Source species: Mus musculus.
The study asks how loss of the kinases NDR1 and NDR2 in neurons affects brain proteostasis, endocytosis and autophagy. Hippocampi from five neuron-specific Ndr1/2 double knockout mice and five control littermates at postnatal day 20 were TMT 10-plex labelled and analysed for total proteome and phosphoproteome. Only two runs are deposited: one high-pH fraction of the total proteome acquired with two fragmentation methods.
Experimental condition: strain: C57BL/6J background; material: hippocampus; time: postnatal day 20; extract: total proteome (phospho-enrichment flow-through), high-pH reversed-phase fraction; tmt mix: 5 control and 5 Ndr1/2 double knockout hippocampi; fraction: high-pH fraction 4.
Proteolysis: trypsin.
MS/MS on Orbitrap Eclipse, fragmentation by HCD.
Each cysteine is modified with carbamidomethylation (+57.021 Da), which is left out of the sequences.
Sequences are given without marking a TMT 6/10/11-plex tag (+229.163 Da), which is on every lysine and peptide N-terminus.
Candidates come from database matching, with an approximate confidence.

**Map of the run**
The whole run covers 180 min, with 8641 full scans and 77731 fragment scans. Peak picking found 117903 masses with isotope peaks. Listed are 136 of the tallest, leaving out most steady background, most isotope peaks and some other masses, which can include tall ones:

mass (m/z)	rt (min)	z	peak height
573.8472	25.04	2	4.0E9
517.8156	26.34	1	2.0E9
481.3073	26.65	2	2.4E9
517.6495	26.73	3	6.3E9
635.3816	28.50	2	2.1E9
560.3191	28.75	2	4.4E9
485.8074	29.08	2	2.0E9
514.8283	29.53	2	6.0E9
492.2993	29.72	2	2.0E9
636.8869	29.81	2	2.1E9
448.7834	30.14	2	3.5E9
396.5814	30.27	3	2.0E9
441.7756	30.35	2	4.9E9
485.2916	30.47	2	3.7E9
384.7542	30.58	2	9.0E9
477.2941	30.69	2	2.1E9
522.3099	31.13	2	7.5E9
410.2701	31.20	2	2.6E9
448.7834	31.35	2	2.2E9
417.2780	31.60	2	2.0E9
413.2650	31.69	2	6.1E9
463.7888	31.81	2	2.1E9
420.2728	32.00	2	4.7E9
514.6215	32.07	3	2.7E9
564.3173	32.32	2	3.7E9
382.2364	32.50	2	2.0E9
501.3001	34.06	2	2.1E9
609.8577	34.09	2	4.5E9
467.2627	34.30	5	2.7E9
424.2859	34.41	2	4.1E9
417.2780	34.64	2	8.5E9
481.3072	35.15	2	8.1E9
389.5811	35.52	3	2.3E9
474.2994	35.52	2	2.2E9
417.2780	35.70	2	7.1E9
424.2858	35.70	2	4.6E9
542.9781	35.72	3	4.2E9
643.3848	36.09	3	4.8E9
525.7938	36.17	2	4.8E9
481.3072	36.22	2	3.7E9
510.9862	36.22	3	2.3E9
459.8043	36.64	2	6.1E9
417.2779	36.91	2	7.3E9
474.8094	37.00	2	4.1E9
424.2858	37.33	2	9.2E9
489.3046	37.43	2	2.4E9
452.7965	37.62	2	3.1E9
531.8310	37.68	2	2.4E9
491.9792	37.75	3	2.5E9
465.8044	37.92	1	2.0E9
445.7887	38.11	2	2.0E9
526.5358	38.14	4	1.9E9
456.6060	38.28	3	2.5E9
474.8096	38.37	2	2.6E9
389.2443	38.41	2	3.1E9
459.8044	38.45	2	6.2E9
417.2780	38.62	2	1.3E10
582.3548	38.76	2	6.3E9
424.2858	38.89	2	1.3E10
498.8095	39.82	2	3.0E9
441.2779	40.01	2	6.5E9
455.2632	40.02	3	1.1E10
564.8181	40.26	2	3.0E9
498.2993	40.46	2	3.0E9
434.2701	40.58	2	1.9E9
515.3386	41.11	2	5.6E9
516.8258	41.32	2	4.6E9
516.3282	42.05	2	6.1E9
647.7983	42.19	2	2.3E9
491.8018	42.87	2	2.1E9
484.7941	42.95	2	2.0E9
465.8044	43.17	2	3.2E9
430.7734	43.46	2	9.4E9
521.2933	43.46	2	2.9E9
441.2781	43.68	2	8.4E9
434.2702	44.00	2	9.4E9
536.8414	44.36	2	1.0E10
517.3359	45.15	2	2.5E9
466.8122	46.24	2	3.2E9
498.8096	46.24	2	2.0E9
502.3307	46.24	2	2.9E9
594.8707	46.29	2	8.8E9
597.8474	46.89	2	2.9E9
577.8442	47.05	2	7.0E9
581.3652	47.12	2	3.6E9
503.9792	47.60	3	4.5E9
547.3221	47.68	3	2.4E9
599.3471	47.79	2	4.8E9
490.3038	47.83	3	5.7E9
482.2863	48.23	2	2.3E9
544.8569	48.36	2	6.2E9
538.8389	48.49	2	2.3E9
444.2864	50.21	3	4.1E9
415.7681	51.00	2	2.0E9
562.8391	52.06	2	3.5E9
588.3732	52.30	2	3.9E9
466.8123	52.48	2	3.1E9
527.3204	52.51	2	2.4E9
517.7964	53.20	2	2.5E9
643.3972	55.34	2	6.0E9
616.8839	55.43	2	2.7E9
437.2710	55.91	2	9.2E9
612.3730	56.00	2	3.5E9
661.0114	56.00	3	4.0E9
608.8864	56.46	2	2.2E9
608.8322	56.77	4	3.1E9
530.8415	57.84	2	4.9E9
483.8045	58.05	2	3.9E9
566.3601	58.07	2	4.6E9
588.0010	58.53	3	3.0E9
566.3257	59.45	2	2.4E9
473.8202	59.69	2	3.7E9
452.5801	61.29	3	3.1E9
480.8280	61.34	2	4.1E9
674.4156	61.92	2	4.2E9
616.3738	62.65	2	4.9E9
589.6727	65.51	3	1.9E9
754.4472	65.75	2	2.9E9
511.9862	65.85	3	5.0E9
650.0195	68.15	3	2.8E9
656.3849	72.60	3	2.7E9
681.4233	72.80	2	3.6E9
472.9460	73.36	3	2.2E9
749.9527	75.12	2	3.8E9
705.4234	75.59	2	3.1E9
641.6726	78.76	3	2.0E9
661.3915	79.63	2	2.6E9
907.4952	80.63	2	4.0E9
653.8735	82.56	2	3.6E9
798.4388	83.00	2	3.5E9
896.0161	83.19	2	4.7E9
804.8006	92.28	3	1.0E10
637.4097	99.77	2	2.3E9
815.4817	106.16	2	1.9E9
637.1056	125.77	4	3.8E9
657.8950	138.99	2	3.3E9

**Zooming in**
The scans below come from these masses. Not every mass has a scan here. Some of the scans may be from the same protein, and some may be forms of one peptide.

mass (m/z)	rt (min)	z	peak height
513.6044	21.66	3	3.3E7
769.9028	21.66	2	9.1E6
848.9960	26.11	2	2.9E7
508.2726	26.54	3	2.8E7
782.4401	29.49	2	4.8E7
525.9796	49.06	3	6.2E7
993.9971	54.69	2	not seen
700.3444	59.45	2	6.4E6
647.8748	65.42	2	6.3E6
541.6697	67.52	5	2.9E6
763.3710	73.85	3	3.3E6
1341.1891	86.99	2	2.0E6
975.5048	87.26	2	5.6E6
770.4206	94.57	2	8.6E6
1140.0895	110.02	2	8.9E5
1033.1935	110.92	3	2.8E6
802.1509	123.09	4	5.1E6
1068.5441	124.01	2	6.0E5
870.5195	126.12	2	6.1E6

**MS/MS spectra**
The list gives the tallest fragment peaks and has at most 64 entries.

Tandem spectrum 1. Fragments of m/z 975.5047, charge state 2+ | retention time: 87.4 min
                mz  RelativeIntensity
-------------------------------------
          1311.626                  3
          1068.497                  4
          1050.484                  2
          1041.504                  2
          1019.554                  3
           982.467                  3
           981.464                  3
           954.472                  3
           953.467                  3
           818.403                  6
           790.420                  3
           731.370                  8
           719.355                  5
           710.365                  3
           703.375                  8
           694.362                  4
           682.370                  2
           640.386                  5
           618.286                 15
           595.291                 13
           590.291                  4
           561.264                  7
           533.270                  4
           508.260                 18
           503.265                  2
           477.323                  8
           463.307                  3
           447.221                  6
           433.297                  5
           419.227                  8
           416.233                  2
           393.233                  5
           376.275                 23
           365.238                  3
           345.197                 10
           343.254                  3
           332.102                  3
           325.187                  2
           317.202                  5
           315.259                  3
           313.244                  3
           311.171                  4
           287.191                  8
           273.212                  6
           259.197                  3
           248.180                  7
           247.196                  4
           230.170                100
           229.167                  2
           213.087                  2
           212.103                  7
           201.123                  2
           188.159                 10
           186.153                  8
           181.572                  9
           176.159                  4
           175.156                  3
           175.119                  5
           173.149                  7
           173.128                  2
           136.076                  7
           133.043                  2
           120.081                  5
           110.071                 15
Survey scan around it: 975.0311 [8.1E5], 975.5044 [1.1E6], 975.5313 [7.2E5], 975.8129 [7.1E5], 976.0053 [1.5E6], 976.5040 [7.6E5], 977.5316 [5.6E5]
Possible identities:
* GCNGLSYSLEYTK - very strong
Protein: Iron-sulfur cluster assembly 1 homolog, mitochondrial (Isca1, Q9D924)
Interpreted peaks: immonium C(cam) (133.04) | immonium Y (136.08) | intact tag (230.17) | a1 (259.20) | b1 (287.19) | internal CNG (332.10) | y1 (376.28) | a2 (419.23) | b2 (447.22) | y2 (477.32) | a3 (533.27) | b3 (561.26) | a4 (590.29) | b4 (618.29) | y3 (640.39) | a5 (703.38) | b5 (731.37) | b6 (818.40) | a7 (953.47) | a7 M+1 (954.47) | b7 (981.46) | b7 M+1 (982.47) | b8-H2O (1050.48) | b8 (1068.50)

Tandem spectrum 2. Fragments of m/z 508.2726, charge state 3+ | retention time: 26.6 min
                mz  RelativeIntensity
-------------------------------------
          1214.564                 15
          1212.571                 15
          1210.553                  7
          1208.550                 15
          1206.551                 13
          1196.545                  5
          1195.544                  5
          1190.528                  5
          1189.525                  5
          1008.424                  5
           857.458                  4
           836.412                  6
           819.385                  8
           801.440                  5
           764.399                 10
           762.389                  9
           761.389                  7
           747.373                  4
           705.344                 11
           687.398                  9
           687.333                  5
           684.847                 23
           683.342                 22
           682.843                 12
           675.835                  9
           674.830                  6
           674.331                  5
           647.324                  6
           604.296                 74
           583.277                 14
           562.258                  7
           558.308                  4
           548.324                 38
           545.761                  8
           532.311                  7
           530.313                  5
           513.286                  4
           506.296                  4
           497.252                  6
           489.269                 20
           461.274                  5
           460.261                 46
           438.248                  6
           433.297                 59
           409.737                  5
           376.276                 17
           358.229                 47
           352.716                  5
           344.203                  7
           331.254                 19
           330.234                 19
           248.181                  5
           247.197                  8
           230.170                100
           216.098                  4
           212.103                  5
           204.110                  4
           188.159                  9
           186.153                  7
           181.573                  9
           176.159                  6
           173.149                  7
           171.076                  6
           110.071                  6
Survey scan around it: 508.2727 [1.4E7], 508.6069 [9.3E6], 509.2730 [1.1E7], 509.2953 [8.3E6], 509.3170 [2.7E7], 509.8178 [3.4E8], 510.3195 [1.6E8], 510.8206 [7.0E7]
Possible identities:
* QMDTNRDGK - very strong
Protein: Neurocalcin-delta (Ncald, Q91X97)
Interpreted peaks: internal TN (216.10) | intact tag (230.17) | a1 (330.23) | y4-NH3²⁺ (344.20) | y4²⁺ (352.72) | b1 (358.23) | y1 (376.28) | y5²⁺ (409.74) | y2 (433.30) | y6²⁺ (460.26) | a2 (461.27) | b2 (489.27) | y3-H2O (530.31) | b7²⁺ (545.76) | y3 (548.32) | b3 (604.30) | b4-H2O (687.33) | y4-NH3 (687.40) | b4 (705.34) | y5-NH3 (801.44) | b5 (819.39)

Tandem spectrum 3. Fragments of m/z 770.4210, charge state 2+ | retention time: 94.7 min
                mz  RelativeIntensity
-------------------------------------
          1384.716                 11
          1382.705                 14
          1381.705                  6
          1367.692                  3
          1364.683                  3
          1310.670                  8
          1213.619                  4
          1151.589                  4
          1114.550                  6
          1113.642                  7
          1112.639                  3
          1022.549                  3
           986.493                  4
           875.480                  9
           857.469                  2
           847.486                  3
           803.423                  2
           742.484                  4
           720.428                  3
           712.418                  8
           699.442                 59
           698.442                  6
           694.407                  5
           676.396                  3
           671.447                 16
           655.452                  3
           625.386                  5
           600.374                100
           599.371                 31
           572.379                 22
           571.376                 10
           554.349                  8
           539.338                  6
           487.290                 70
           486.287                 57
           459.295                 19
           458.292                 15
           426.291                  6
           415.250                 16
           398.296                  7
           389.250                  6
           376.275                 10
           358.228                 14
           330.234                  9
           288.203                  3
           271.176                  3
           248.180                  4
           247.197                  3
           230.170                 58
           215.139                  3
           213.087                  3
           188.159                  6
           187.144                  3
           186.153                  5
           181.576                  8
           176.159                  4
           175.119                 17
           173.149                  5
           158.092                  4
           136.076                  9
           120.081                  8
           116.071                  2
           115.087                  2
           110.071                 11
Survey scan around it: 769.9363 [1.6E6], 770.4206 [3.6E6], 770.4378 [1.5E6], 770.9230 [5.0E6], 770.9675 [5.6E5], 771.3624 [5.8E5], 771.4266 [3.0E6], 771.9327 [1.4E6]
Possible identities:
* PVQASYFETLR - very strong
Protein: Small ribosomal subunit protein eS10 (Gm49804, A0A3B2W864)
Interpreted peaks: immonium F (120.08) | immonium Y (136.08) | y1-NH3 (158.09) | y1 (175.12) | intact tag (230.17) | y2-NH3 (271.18) | y2 (288.20) | y3 (389.25) | a2 (398.30) | b2 (426.29) | b3 (554.35) | b4 (625.39) | b5-H2O (694.41) | b5 (712.42) | a6 (847.49) | b6-H2O (857.47) | b6 (875.48) | y8 (986.49) | b7 (1022.55) | y9 (1114.55) | b8 (1151.59) | y10 (1213.62)

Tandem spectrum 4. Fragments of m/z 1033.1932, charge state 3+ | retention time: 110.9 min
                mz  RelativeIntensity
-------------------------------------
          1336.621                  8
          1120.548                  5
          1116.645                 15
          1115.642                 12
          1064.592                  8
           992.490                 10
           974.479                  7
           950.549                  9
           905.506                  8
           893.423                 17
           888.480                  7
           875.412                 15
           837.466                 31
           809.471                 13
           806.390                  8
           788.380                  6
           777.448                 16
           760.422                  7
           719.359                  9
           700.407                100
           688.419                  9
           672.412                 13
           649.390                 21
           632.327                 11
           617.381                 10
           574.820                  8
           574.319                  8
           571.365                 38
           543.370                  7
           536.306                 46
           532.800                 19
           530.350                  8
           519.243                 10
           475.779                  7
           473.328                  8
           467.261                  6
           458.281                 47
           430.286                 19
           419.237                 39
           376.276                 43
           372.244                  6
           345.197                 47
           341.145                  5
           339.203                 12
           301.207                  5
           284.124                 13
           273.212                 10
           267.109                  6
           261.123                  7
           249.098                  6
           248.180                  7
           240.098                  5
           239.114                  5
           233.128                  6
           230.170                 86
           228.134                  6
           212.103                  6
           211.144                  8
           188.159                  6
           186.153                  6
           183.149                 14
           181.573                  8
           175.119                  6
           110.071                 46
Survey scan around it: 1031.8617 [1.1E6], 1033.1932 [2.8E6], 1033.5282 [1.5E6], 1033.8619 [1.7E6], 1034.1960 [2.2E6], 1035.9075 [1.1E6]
Possible identities:
* DIIEHLNM[Oxidation]AGGPADTSDPLQQICK - very strong
Protein: Nuclear pore glycoprotein p62 (Nup62, Q63850)
Interpreted peaks: immonium H (110.07) | internal PL-CO (183.15) | internal PL (211.14) | internal GGP (212.10) | internal LN (228.13) | intact tag (230.17) | internal EH-CO (239.11) | internal EH-H2O (249.10) | internal EH (267.11) | internal PAD (284.12) | internal PLQ (339.20) | internal GPAD (341.15) | b1 (345.20) | y1 (376.28) | b5²⁺ (419.24) | a2 (430.29) | b2 (458.28) | internal PLQQ (467.26) | b6²⁺ (475.78) | b7²⁺ (532.80) | y2 (536.31) | a3 (543.37) | b3 (571.37) | y3 (649.39) | a4 (672.41) | b4 (700.41) | y4-NH3 (760.42) | y4 (777.45) | a5 (809.47) | b5 (837.47) | y5-NH3 (888.48) | y5 (905.51) | b6 (950.55) | b7 (1064.59) | y7 (1115.64) | y7 M+1 (1116.65)

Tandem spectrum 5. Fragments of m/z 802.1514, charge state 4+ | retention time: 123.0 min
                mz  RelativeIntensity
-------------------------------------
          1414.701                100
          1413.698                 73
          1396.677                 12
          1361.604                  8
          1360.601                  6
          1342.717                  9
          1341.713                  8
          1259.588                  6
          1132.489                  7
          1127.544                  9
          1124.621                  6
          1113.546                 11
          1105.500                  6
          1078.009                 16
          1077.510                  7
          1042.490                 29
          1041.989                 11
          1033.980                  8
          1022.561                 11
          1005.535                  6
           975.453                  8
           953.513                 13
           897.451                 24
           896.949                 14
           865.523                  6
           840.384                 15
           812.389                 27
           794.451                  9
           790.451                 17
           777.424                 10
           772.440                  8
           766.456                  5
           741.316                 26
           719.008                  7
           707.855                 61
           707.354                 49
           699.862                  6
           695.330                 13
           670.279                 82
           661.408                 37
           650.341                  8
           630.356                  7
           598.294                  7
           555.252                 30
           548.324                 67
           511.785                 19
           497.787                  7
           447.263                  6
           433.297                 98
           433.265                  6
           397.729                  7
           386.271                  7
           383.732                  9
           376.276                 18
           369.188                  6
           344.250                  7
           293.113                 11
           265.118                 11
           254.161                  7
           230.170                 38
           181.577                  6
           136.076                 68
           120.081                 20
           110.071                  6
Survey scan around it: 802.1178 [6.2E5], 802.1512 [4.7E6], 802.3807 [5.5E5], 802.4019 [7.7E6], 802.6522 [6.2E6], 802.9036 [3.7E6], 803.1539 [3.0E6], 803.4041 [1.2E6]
Possible identities:
* RGFGFVEFEDPRDADDAVYELDGK - very strong
Protein: Serine/arginine-rich splicing factor 5 (Srsf5, O35326)
Interpreted peaks: immonium F (120.08) | immonium Y (136.08) | intact tag (230.17) | internal PR (254.16) | internal YE-CO (265.12) | internal YE (293.11) | internal DPR (369.19) | y1 (376.28) | b1 (386.27) | b5²⁺ (397.73) | y2 (433.30) | b6²⁺ (447.26) | b7²⁺ (511.79) | y3 (548.32) | internal PRDAD (555.25) | b4-NH3 (630.36) | y4 (661.41) | internal PRDADD (670.28) | b10²⁺ (707.35) | b10²⁺ M+1 (707.86) | a5 (766.46) | y5-H2O (772.44) | b5-NH3 (777.42) | y5 (790.45) | b5 (794.45) | y14²⁺ (896.95) | y14²⁺ M+1 (897.45) | y6 (953.51) | b7-NH3 (1005.54) | b7 (1022.56) | b16²⁺ (1041.99) | b17²⁺ (1077.51) | b17²⁺ M+1 (1078.01) | b10-NH3 (1396.68) | b10 (1413.70) | b10 M+1 (1414.70)

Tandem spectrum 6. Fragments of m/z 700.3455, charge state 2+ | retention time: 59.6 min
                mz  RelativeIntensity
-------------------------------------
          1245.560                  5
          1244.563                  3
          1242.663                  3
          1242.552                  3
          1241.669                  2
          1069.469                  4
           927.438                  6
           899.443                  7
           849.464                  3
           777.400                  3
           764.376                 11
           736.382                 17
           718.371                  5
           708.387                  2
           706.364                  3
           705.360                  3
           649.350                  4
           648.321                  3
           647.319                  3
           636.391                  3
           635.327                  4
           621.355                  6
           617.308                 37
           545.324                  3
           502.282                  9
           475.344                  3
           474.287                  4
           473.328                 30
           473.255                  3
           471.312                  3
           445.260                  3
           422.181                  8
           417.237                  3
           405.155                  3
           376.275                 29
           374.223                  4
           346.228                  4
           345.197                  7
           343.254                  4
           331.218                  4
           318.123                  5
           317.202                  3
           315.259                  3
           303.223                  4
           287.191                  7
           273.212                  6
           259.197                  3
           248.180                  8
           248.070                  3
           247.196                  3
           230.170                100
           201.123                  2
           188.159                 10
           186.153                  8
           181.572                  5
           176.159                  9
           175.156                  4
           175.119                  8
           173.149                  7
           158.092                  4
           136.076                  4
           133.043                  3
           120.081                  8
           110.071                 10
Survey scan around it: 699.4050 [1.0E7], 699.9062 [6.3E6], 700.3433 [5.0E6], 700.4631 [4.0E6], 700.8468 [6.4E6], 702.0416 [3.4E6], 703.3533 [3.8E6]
Possible identities:
* TNGFSLESCR - very strong
Protein: Calpain-1 catalytic subunit (Capn1, O35350)
Interpreted peaks: immonium F (120.08) | immonium C(cam) (133.04) | y1-NH3 (158.09) | y1 (175.12) | intact tag (230.17) | a1 (303.22) | y2-NH3 (318.12) | b1 (331.22) | y3-NH3 (405.16) | y3 (422.18) | b2 (445.26) | a3 (474.29) | b3 (502.28) | a4 (621.36) | b4 (649.35) | a5 (708.39) | b5-H2O (718.37) | b5 (736.38) | b6 (849.46) | y9 (1069.47)

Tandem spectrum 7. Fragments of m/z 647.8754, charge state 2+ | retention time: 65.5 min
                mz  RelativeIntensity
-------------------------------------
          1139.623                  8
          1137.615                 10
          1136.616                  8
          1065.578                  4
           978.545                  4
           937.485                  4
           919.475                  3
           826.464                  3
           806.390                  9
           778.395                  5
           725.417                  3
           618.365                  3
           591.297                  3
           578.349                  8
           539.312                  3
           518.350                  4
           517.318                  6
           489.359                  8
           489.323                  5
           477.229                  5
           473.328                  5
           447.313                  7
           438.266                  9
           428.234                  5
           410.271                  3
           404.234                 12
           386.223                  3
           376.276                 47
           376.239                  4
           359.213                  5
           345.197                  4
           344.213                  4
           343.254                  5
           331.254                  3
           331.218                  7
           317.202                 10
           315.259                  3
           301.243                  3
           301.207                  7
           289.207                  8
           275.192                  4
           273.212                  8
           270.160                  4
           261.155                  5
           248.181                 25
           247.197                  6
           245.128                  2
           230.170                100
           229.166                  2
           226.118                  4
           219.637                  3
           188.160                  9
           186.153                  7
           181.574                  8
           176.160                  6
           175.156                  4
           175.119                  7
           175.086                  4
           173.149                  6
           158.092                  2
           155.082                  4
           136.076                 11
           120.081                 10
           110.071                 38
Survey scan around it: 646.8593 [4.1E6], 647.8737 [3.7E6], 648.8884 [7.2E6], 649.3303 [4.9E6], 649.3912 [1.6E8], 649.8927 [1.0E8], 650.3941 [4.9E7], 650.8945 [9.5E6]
Possible identities:
* SSLECLK - strong
Protein: F-box/WD repeat-containing protein 11 (Fbxw11, Q5SRY7)
Interpreted peaks: intact tag (230.17) | a1 (289.21) | b1 (317.20) | a2 (376.24) | y1 (376.28) | b2-H2O (386.22) | b2 (404.23) | a3 (489.32) | y2 (489.36) | b3 (517.32) | a5 (778.40) | b5 (806.39) | b6 (919.48) | y6 (978.55)

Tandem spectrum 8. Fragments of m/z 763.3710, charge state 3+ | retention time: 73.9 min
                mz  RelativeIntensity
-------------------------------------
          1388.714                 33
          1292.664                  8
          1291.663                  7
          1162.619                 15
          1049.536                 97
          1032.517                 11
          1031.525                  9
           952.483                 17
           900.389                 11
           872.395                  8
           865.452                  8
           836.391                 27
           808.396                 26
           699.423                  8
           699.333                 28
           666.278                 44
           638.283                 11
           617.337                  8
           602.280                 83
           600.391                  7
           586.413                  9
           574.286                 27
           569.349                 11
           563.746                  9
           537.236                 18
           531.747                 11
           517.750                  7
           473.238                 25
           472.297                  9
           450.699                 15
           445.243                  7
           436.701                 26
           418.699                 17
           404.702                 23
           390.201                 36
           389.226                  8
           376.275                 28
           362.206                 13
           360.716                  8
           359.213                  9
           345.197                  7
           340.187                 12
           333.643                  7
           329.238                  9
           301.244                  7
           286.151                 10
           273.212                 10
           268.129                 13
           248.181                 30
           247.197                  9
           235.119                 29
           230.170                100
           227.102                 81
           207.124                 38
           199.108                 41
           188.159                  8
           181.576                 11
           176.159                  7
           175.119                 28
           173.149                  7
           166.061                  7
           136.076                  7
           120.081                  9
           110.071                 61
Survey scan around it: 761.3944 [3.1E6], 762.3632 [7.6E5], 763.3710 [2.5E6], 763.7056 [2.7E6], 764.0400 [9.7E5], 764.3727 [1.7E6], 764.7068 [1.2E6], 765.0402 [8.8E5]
Possible identities:
* CM[Oxidation]EPHPEIPSTFNSLQR - very strong
Protein: ADP-ribosylhydrolase ARH3 (Adprs, Q8CG72)
Interpreted peaks: immonium H (110.07) | immonium F (120.08) | y1 (175.12) | intact tag (230.17) | y2-NH3 (286.15) | internal PEI (340.19) | a1 (362.21) | b1 (390.20) | b5²⁺ (450.70) | b2-CH4SO (473.24) | b2 (537.24) | b7²⁺ (563.75) | b3-CH4SO (602.28) | y5 (617.34) | a3 (638.28) | b3 (666.28) | b4-CH4SO (699.33) | b12²⁺ (836.39) | y7 (865.45) | a5 (872.40) | b5 (900.39) | y8 (952.48) | y9-H2O (1031.53) | y9-NH3 (1032.52) | y9 (1049.54) | y10 (1162.62) | y11 (1291.66) | y11 M+1 (1292.66) | y12 (1388.71)

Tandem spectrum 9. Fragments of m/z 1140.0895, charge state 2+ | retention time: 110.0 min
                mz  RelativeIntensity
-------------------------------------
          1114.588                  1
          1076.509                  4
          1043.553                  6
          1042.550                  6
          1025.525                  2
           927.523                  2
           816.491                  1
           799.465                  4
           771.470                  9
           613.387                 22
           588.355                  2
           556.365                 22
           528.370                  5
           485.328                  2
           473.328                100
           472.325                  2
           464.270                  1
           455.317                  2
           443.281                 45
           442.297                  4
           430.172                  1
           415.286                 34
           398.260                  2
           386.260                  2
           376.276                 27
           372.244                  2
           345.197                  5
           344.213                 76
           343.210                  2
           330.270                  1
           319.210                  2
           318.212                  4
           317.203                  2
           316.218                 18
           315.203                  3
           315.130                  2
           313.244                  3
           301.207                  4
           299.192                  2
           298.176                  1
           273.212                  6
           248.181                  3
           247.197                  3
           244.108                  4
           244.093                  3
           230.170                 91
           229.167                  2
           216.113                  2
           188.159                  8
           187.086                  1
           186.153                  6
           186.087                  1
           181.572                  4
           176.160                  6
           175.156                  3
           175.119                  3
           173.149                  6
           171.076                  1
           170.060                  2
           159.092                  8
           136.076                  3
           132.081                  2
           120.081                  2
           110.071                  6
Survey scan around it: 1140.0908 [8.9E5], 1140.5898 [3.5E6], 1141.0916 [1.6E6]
Possible identities:
* NVLGWQDANSTEFDPK - very strong
Protein: CTP synthase 1 (Ctps1, P70698)
Interpreted peaks: immonium F (120.08) | immonium W (159.09) | internal AN (186.09) | internal GW-CO (216.11) | intact tag (230.17) | internal QD (244.09) | internal GW (244.11) | internal QDA (315.13) | a1 (316.22) | b1 (344.21) | y1 (376.28) | a2 (415.29) | internal WQD (430.17) | b2 (443.28) | y2-H2O (455.32) | y2 (473.33) | a3 (528.37) | b3 (556.37) | y3 (588.36) | b4 (613.39) | a5 (771.47) | b5 (799.47) | b6 (927.52) | b7-NH3 (1025.53) | b7 (1042.55) | b7 M+1 (1043.55)

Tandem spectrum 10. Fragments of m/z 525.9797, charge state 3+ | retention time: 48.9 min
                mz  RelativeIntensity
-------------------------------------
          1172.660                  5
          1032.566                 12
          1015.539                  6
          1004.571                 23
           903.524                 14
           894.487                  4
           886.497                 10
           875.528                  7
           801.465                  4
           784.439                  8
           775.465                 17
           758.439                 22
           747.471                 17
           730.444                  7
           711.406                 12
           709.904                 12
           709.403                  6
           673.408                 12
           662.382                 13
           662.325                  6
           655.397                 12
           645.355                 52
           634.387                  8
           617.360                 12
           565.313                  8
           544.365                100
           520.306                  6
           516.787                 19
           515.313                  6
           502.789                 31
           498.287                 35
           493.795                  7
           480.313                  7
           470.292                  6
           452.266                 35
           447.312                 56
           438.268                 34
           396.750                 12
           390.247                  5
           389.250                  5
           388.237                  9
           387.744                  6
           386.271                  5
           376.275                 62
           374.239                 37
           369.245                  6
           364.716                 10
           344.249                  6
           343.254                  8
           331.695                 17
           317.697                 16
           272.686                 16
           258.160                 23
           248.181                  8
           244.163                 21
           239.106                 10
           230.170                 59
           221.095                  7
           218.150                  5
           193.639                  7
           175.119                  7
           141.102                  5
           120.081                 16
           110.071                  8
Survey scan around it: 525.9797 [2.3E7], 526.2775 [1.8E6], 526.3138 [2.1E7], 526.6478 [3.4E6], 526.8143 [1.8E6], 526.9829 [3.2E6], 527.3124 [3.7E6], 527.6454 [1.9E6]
Possible identities:
* REFIQEPAK - very strong
Protein: Protein arginine N-methyltransferase 5 (Prmt5, Q8CIG8)
Interpreted peaks: immonium F (120.08) | b1²⁺ (193.64) | intact tag (230.17) | b2²⁺ (258.16) | y3²⁺ (272.69) | b3²⁺ (331.70) | y1 (376.28) | b1 (386.27) | b4²⁺ (388.24) | y2 (447.31) | b5²⁺ (452.27) | b2-NH3 (498.29) | b2 (515.31) | b6²⁺ (516.79) | p-NH3³⁺ (520.31) | y3 (544.37) | b7²⁺ (565.31) | a3 (634.39) | b3-NH3 (645.36) | y4-H2O (655.40) | b3 (662.38) | y4 (673.41) | a4 (747.47) | b4-NH3 (758.44) | b4 (775.47) | y5-NH3 (784.44) | y5 (801.47) | a5 (875.53) | b5-NH3 (886.50) | b5 (903.52) | a6 (1004.57) | b6-NH3 (1015.54) | b6 (1032.57) | y8-H2O (1172.66)

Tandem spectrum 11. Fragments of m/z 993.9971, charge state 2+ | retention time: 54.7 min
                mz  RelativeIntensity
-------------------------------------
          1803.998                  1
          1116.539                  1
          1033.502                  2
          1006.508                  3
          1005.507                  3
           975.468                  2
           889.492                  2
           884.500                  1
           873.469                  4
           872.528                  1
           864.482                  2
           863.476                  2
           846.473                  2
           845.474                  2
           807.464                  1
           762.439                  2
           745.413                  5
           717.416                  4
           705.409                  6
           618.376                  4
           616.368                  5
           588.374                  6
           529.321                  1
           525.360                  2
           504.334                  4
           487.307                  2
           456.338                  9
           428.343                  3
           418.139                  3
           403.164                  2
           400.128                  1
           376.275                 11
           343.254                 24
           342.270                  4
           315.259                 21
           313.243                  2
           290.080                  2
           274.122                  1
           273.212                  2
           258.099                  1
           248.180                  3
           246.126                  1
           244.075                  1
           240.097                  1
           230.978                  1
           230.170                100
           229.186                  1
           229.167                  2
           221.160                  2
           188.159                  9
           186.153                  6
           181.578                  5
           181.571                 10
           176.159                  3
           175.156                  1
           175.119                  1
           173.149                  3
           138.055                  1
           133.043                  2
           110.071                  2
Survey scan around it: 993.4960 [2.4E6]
Possible identities:
* ILCEQCM[Oxidation]TSNQK at M+1 - very strong
Protein: Transcriptional repressor p66-beta (Gatad2b, Q8VHR5)
Interpreted peaks: immonium C(cam) (133.04) | intact tag (230.17) | a1 (315.26) | b1 (343.25) | y1 (376.28) | internal CEQ-H2O (400.13) | internal LCE (403.16) | internal CEQ (418.14) | a2 (428.34) | b2 (456.34) | y2-NH3 (487.31) | y2 (504.33) | a3 (588.37) | b3 (616.37) | y3 (618.38) | y4 (705.41) | a4 (717.42) | b4 (745.41) | a5 (845.47) | a5 M+1 (846.47) | b5 (873.47) | y6-CH4SO (889.49) | a6 (1005.51) | a6 M+1 (1006.51) | b6 (1033.50) | b7-CH4SO (1116.54)

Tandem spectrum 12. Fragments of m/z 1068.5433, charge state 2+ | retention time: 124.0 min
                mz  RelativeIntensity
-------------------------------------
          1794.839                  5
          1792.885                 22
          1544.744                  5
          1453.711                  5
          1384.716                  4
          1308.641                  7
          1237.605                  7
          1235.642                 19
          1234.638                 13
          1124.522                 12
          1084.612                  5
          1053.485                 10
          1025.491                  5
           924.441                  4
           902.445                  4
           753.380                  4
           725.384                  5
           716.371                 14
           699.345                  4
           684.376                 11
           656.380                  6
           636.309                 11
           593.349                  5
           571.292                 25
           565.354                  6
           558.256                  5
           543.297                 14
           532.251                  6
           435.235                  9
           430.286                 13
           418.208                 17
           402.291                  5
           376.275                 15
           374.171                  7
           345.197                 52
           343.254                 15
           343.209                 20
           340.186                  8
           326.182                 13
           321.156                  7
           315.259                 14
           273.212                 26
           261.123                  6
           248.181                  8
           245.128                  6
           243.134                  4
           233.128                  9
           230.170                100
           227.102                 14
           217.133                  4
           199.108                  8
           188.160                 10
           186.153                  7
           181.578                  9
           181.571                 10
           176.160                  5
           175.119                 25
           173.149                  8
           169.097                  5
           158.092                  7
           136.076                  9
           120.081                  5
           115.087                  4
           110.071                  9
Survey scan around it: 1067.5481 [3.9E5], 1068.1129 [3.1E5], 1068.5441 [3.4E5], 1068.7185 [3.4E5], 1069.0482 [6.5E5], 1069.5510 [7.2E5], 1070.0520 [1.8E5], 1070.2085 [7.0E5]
Possible identities: unknown
Several fragments fit a peptide of similar m/z: LSYCGGGEALAIPFEPAR (2+, m/z 1069.05): y1 (175.12) | y3 (343.21) | b2 (430.29) | b3 (593.35) | y6 (716.37) | b4 (753.38) | b7 (924.44) | b8 (1053.49) | y10 (1084.61) | b9 (1124.52) | b10 (1237.61) | b11 (1308.64) | y14 (1384.72) | y15 (1544.74) | y17 (1794.84)

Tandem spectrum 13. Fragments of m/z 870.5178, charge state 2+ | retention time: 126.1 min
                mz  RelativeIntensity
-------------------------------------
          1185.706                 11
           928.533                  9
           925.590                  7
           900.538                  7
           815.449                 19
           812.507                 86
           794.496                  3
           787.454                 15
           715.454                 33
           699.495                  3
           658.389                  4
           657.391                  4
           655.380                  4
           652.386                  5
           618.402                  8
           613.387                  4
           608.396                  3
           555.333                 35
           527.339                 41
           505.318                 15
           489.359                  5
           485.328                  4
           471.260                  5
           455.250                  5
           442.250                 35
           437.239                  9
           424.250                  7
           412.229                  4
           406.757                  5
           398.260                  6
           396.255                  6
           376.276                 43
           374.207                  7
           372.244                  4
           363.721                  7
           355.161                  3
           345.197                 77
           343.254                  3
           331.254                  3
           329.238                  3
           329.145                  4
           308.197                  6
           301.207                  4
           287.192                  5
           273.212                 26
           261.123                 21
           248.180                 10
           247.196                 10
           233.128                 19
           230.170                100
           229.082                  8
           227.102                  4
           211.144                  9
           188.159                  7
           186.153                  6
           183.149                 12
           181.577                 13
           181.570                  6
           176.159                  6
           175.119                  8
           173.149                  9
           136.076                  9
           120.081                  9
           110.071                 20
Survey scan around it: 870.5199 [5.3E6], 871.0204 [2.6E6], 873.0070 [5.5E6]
Possible identities:
* DPIPYLPPLEK - very strong
Protein: U1 small nuclear ribonucleoprotein 70 kDa (Snrnp70, Q62376)
Interpreted peaks: immonium Y (136.08) | internal PI-CO (183.15) | internal PI (211.14) | intact tag (230.17) | internal PY-CO (233.13) | internal PY (261.12) | internal PIP (308.20) | b1 (345.20) | internal IPY (374.21) | y1 (376.28) | y5²⁺ (406.76) | internal PPLE (437.24) | b2 (442.25) | internal PIPY (471.26) | y2 (505.32) | a3 (527.34) | b3 (555.33) | y3 (618.40) | b4 (652.39) | y4 (715.45) | a5 (787.45) | y5-H2O (794.50) | y5 (812.51) | b5 (815.45) | a6 (900.54) | y6 (925.59) | b6 (928.53) | y8 (1185.71)

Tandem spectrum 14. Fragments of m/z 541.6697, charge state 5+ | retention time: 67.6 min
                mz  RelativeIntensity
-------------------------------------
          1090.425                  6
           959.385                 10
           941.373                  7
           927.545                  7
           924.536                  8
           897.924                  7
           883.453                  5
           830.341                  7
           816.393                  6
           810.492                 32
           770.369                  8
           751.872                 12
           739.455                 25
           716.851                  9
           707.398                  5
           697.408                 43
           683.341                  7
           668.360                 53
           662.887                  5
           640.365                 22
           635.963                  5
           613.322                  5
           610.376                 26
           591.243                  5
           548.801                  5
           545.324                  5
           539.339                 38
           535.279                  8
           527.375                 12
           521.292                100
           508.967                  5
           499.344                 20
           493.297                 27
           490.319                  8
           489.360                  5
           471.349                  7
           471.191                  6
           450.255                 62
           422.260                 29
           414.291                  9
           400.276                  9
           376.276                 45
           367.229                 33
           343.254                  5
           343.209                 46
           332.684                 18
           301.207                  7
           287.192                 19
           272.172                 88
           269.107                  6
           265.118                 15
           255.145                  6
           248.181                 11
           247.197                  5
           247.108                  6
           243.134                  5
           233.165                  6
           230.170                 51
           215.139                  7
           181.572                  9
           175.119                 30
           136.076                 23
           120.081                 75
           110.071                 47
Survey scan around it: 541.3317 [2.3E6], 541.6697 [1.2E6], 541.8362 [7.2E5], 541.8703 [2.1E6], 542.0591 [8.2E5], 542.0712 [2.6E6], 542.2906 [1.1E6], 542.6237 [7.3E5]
Possible identities:
* GYAFIEYEHERDMHSAYK - very strong
Protein: U1 small nuclear ribonucleoprotein 70 kDa (Snrnp70, Q62376)
Interpreted peaks: immonium H (110.07) | immonium F (120.08) | immonium Y (136.08) | internal IE-CO (215.14) | intact tag (230.17) | internal IE (243.13) | internal MH (269.11) | b1 (287.19) | y1 (376.28) | a2 (422.26) | b2 (450.26) | a3 (493.30) | b3 (521.29) | y2 (539.34) | y3 (610.38) | a4 (640.37) | b4 (668.36) | y9²⁺ (683.34) | y4 (697.41) | y10²⁺ (751.87) | y11²⁺ (816.39) | y12²⁺ (897.92)

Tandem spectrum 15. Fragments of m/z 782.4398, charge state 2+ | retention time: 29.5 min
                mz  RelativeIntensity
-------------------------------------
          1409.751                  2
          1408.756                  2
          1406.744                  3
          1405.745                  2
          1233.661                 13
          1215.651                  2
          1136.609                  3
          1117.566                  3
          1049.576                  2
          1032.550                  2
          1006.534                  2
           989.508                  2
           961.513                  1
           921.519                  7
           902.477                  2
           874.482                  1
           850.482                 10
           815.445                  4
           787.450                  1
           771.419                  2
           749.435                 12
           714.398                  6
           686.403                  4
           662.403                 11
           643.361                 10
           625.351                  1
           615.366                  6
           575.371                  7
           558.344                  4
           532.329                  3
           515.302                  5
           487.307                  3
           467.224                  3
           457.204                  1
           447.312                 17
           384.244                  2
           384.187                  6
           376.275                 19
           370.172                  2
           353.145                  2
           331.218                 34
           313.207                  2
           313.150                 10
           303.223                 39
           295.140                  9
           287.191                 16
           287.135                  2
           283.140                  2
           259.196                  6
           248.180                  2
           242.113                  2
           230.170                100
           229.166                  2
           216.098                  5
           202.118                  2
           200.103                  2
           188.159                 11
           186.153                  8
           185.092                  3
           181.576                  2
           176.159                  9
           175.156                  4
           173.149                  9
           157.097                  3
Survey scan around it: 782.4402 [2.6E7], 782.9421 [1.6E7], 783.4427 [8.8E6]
Possible identities:
* TPSQATSSQAK - very strong
Protein: Membrane-bound acylglycerophosphatidylinositol O-acyltransferase MBOAT7 (Mboat7, Q8CHK3)
Interpreted peaks: internal PS-CO (157.10) | internal PS (185.09) | internal QA (200.10) | internal SQ (216.10) | intact tag (230.17) | internal SQA (287.14) | internal PSQ-H2O (295.14) | a1 (303.22) | internal PSQ (313.15) | b1 (331.22) | y1 (376.28) | internal PSQA (384.19) | y2 (447.31) | a3 (487.31) | b3 (515.30) | y3-NH3 (558.34) | y3 (575.37) | a4 (615.37) | b4-H2O (625.35) | b4 (643.36) | y4 (662.40) | a5 (686.40) | b5 (714.40) | y5 (749.44) | a6 (787.45) | b6 (815.45) | y6 (850.48) | a7 (874.48) | b7 (902.48) | y7 (921.52) | a8 (961.51) | b8 (989.51) | y8-NH3 (1032.55) | y8 (1049.58) | b9 (1117.57) | y9 (1136.61) | y10-H2O (1215.65) | y10 (1233.66)

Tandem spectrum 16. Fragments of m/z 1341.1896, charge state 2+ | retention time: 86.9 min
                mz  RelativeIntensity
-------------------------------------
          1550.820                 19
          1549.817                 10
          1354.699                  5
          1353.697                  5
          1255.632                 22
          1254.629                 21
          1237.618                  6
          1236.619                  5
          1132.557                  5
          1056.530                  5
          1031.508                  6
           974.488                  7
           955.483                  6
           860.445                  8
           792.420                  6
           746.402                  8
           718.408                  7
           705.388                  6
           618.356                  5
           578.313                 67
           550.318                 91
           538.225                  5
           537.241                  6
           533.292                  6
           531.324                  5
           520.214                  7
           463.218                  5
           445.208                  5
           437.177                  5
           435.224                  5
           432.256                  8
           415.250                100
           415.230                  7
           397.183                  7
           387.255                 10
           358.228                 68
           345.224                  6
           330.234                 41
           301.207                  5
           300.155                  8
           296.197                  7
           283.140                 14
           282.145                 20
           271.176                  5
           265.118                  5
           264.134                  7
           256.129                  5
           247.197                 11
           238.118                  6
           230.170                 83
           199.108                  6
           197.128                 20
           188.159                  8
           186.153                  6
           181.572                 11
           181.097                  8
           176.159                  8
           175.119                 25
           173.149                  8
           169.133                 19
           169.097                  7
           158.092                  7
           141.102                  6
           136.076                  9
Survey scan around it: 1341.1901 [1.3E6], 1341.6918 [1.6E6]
Possible identities:
* QGYPANNGTPVVPTTYSSSVSGIR - very strong
Protein: Small ribosomal subunit protein eS10 (Gm49804, A0A3B2W864)
Interpreted peaks: immonium Y (136.08) | internal PA-CO (141.10) | y1-NH3 (158.09) | internal PA (169.10) | internal PV-CO (169.13) | y1 (175.12) | internal TP-H2O (181.10) | internal PV (197.13) | internal TP (199.11) | intact tag (230.17) | internal GTP-H2O (238.12) | internal GTP (256.13) | internal TY (265.12) | y2-NH3 (271.18) | internal PTT-H2O (282.15) | internal PAN (283.14) | internal PVV (296.20) | internal PTT (300.16) | a1 (330.23) | y3 (345.22) | b1 (358.23) | a2 (387.26) | internal PANN (397.18) | y4-NH3 (415.23) | b2 (415.25) | y4 (432.26) | internal PTTY (463.22) | y5 (531.32) | a3 (550.32) | b3 (578.31) | y6 (618.36) | y7 (705.39) | a5 (718.41) | b5 (746.40) | y8 (792.42) | b6 (860.45) | y9 (955.48) | b7 (974.49) | b8 (1031.51) | y10 (1056.53) | b9 (1132.56) | y12-H2O (1236.62) | y12-H2O M+1 (1237.62) | y12 (1254.63) | y12 M+1 (1255.63) | y13 (1353.70) | y13 M+1 (1354.70) | y15 (1549.82) | y15 M+1 (1550.82)

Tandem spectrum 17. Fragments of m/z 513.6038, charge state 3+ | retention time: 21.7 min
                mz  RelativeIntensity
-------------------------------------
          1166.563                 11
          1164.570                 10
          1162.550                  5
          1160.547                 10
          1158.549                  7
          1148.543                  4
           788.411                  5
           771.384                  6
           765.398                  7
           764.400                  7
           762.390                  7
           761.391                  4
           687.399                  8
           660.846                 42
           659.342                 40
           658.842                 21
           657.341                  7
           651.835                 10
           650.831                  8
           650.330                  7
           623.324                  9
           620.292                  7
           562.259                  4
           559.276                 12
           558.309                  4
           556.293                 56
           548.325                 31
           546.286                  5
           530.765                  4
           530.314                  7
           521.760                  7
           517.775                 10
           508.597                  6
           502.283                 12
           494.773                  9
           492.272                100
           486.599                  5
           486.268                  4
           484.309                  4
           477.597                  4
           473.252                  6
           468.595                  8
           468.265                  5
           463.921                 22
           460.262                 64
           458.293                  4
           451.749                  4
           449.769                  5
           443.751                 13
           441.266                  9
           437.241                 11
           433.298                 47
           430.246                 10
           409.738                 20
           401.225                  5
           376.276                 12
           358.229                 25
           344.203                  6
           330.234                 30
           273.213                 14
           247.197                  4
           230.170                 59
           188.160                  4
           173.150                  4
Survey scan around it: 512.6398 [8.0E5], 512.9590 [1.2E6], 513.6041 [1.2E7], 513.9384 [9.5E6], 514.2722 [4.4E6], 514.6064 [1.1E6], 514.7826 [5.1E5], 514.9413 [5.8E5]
Relative to scan 2, this peptide measures about 15.99 Da heavier. Recurring here: scan 2's b1, y1, y2, y3, y5²⁺ and y6²⁺. Moved by the same mass: scan 2's b3 to 620.29.
Possible identities:
* QM[Oxidation]DTNRDGK - very strong
Protein: Neurocalcin-delta (Ncald, Q91X97)
Interpreted peaks: intact tag (230.17) | a1 (330.23) | y4-NH3²⁺ (344.20) | b1 (358.23) | y1 (376.28) | y5-NH3²⁺ (401.23) | y5²⁺ (409.74) | y2 (433.30) | b2-CH4SO (441.27) | y6-NH3²⁺ (451.75) | y6²⁺ (460.26) | p-CH4SO³⁺ (492.27) | y7²⁺ (517.78) | y3-H2O (530.31) | y3 (548.33) | b3-CH4SO (556.29) | b3 (620.29) | b4-CH4SO (657.34) | y4-NH3 (687.40) | b5-CH4SO (771.38)

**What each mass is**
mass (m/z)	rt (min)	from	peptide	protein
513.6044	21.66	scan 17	QM[Oxidation]DTNRDGK	Ncald
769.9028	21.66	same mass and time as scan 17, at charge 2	QM[Oxidation]DTNRDGK	Ncald
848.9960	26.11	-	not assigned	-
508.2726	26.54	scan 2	QMDTNRDGK	Ncald
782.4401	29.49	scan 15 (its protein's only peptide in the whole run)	TPSQATSSQAK	Mboat7 (rests on one peptide)
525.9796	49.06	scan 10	REFIQEPAK	Prmt5
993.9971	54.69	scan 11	ILCEQCM[Oxidation]TSNQK at M+1	Gatad2b
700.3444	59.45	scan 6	TNGFSLESCR	Capn1
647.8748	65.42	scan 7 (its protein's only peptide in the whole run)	SSLECLK	Fbxw11 (rests on one peptide)
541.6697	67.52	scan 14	GYAFIEYEHERDMHSAYK	Snrnp70
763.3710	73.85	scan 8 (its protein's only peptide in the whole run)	CM[Oxidation]EPHPEIPSTFNSLQR	Adprs (rests on one peptide)
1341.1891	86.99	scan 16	QGYPANNGTPVVPTTYSSSVSGIR	Small ribosomal subunit protein eS10 (A0A3B2W864)
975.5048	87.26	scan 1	GCNGLSYSLEYTK	Isca1
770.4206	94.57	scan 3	PVQASYFETLR	Small ribosomal subunit protein eS10 (A0A3B2W864)
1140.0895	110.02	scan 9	NVLGWQDANSTEFDPK	Ctps1
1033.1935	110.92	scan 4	DIIEHLNM[Oxidation]AGGPADTSDPLQQICK	Nup62
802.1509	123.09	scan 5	RGFGFVEFEDPRDADDAVYELDGK	Srsf5
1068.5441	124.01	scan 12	not assigned	-
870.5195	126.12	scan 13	DPIPYLPPLEK	Snrnp70

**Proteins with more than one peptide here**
- Scans 3 and 16: 2 peptides of Small ribosomal subunit protein eS10 (Gm49804, A0A3B2W864). These scans cover residues 253-287 of its 287 residues.
- Scans 13 and 14: 2 peptides of U1 small nuclear ribonucleoprotein 70 kDa (Snrnp70, Q62376). These scans cover residues 17-27 and 145-162 of its 448 residues.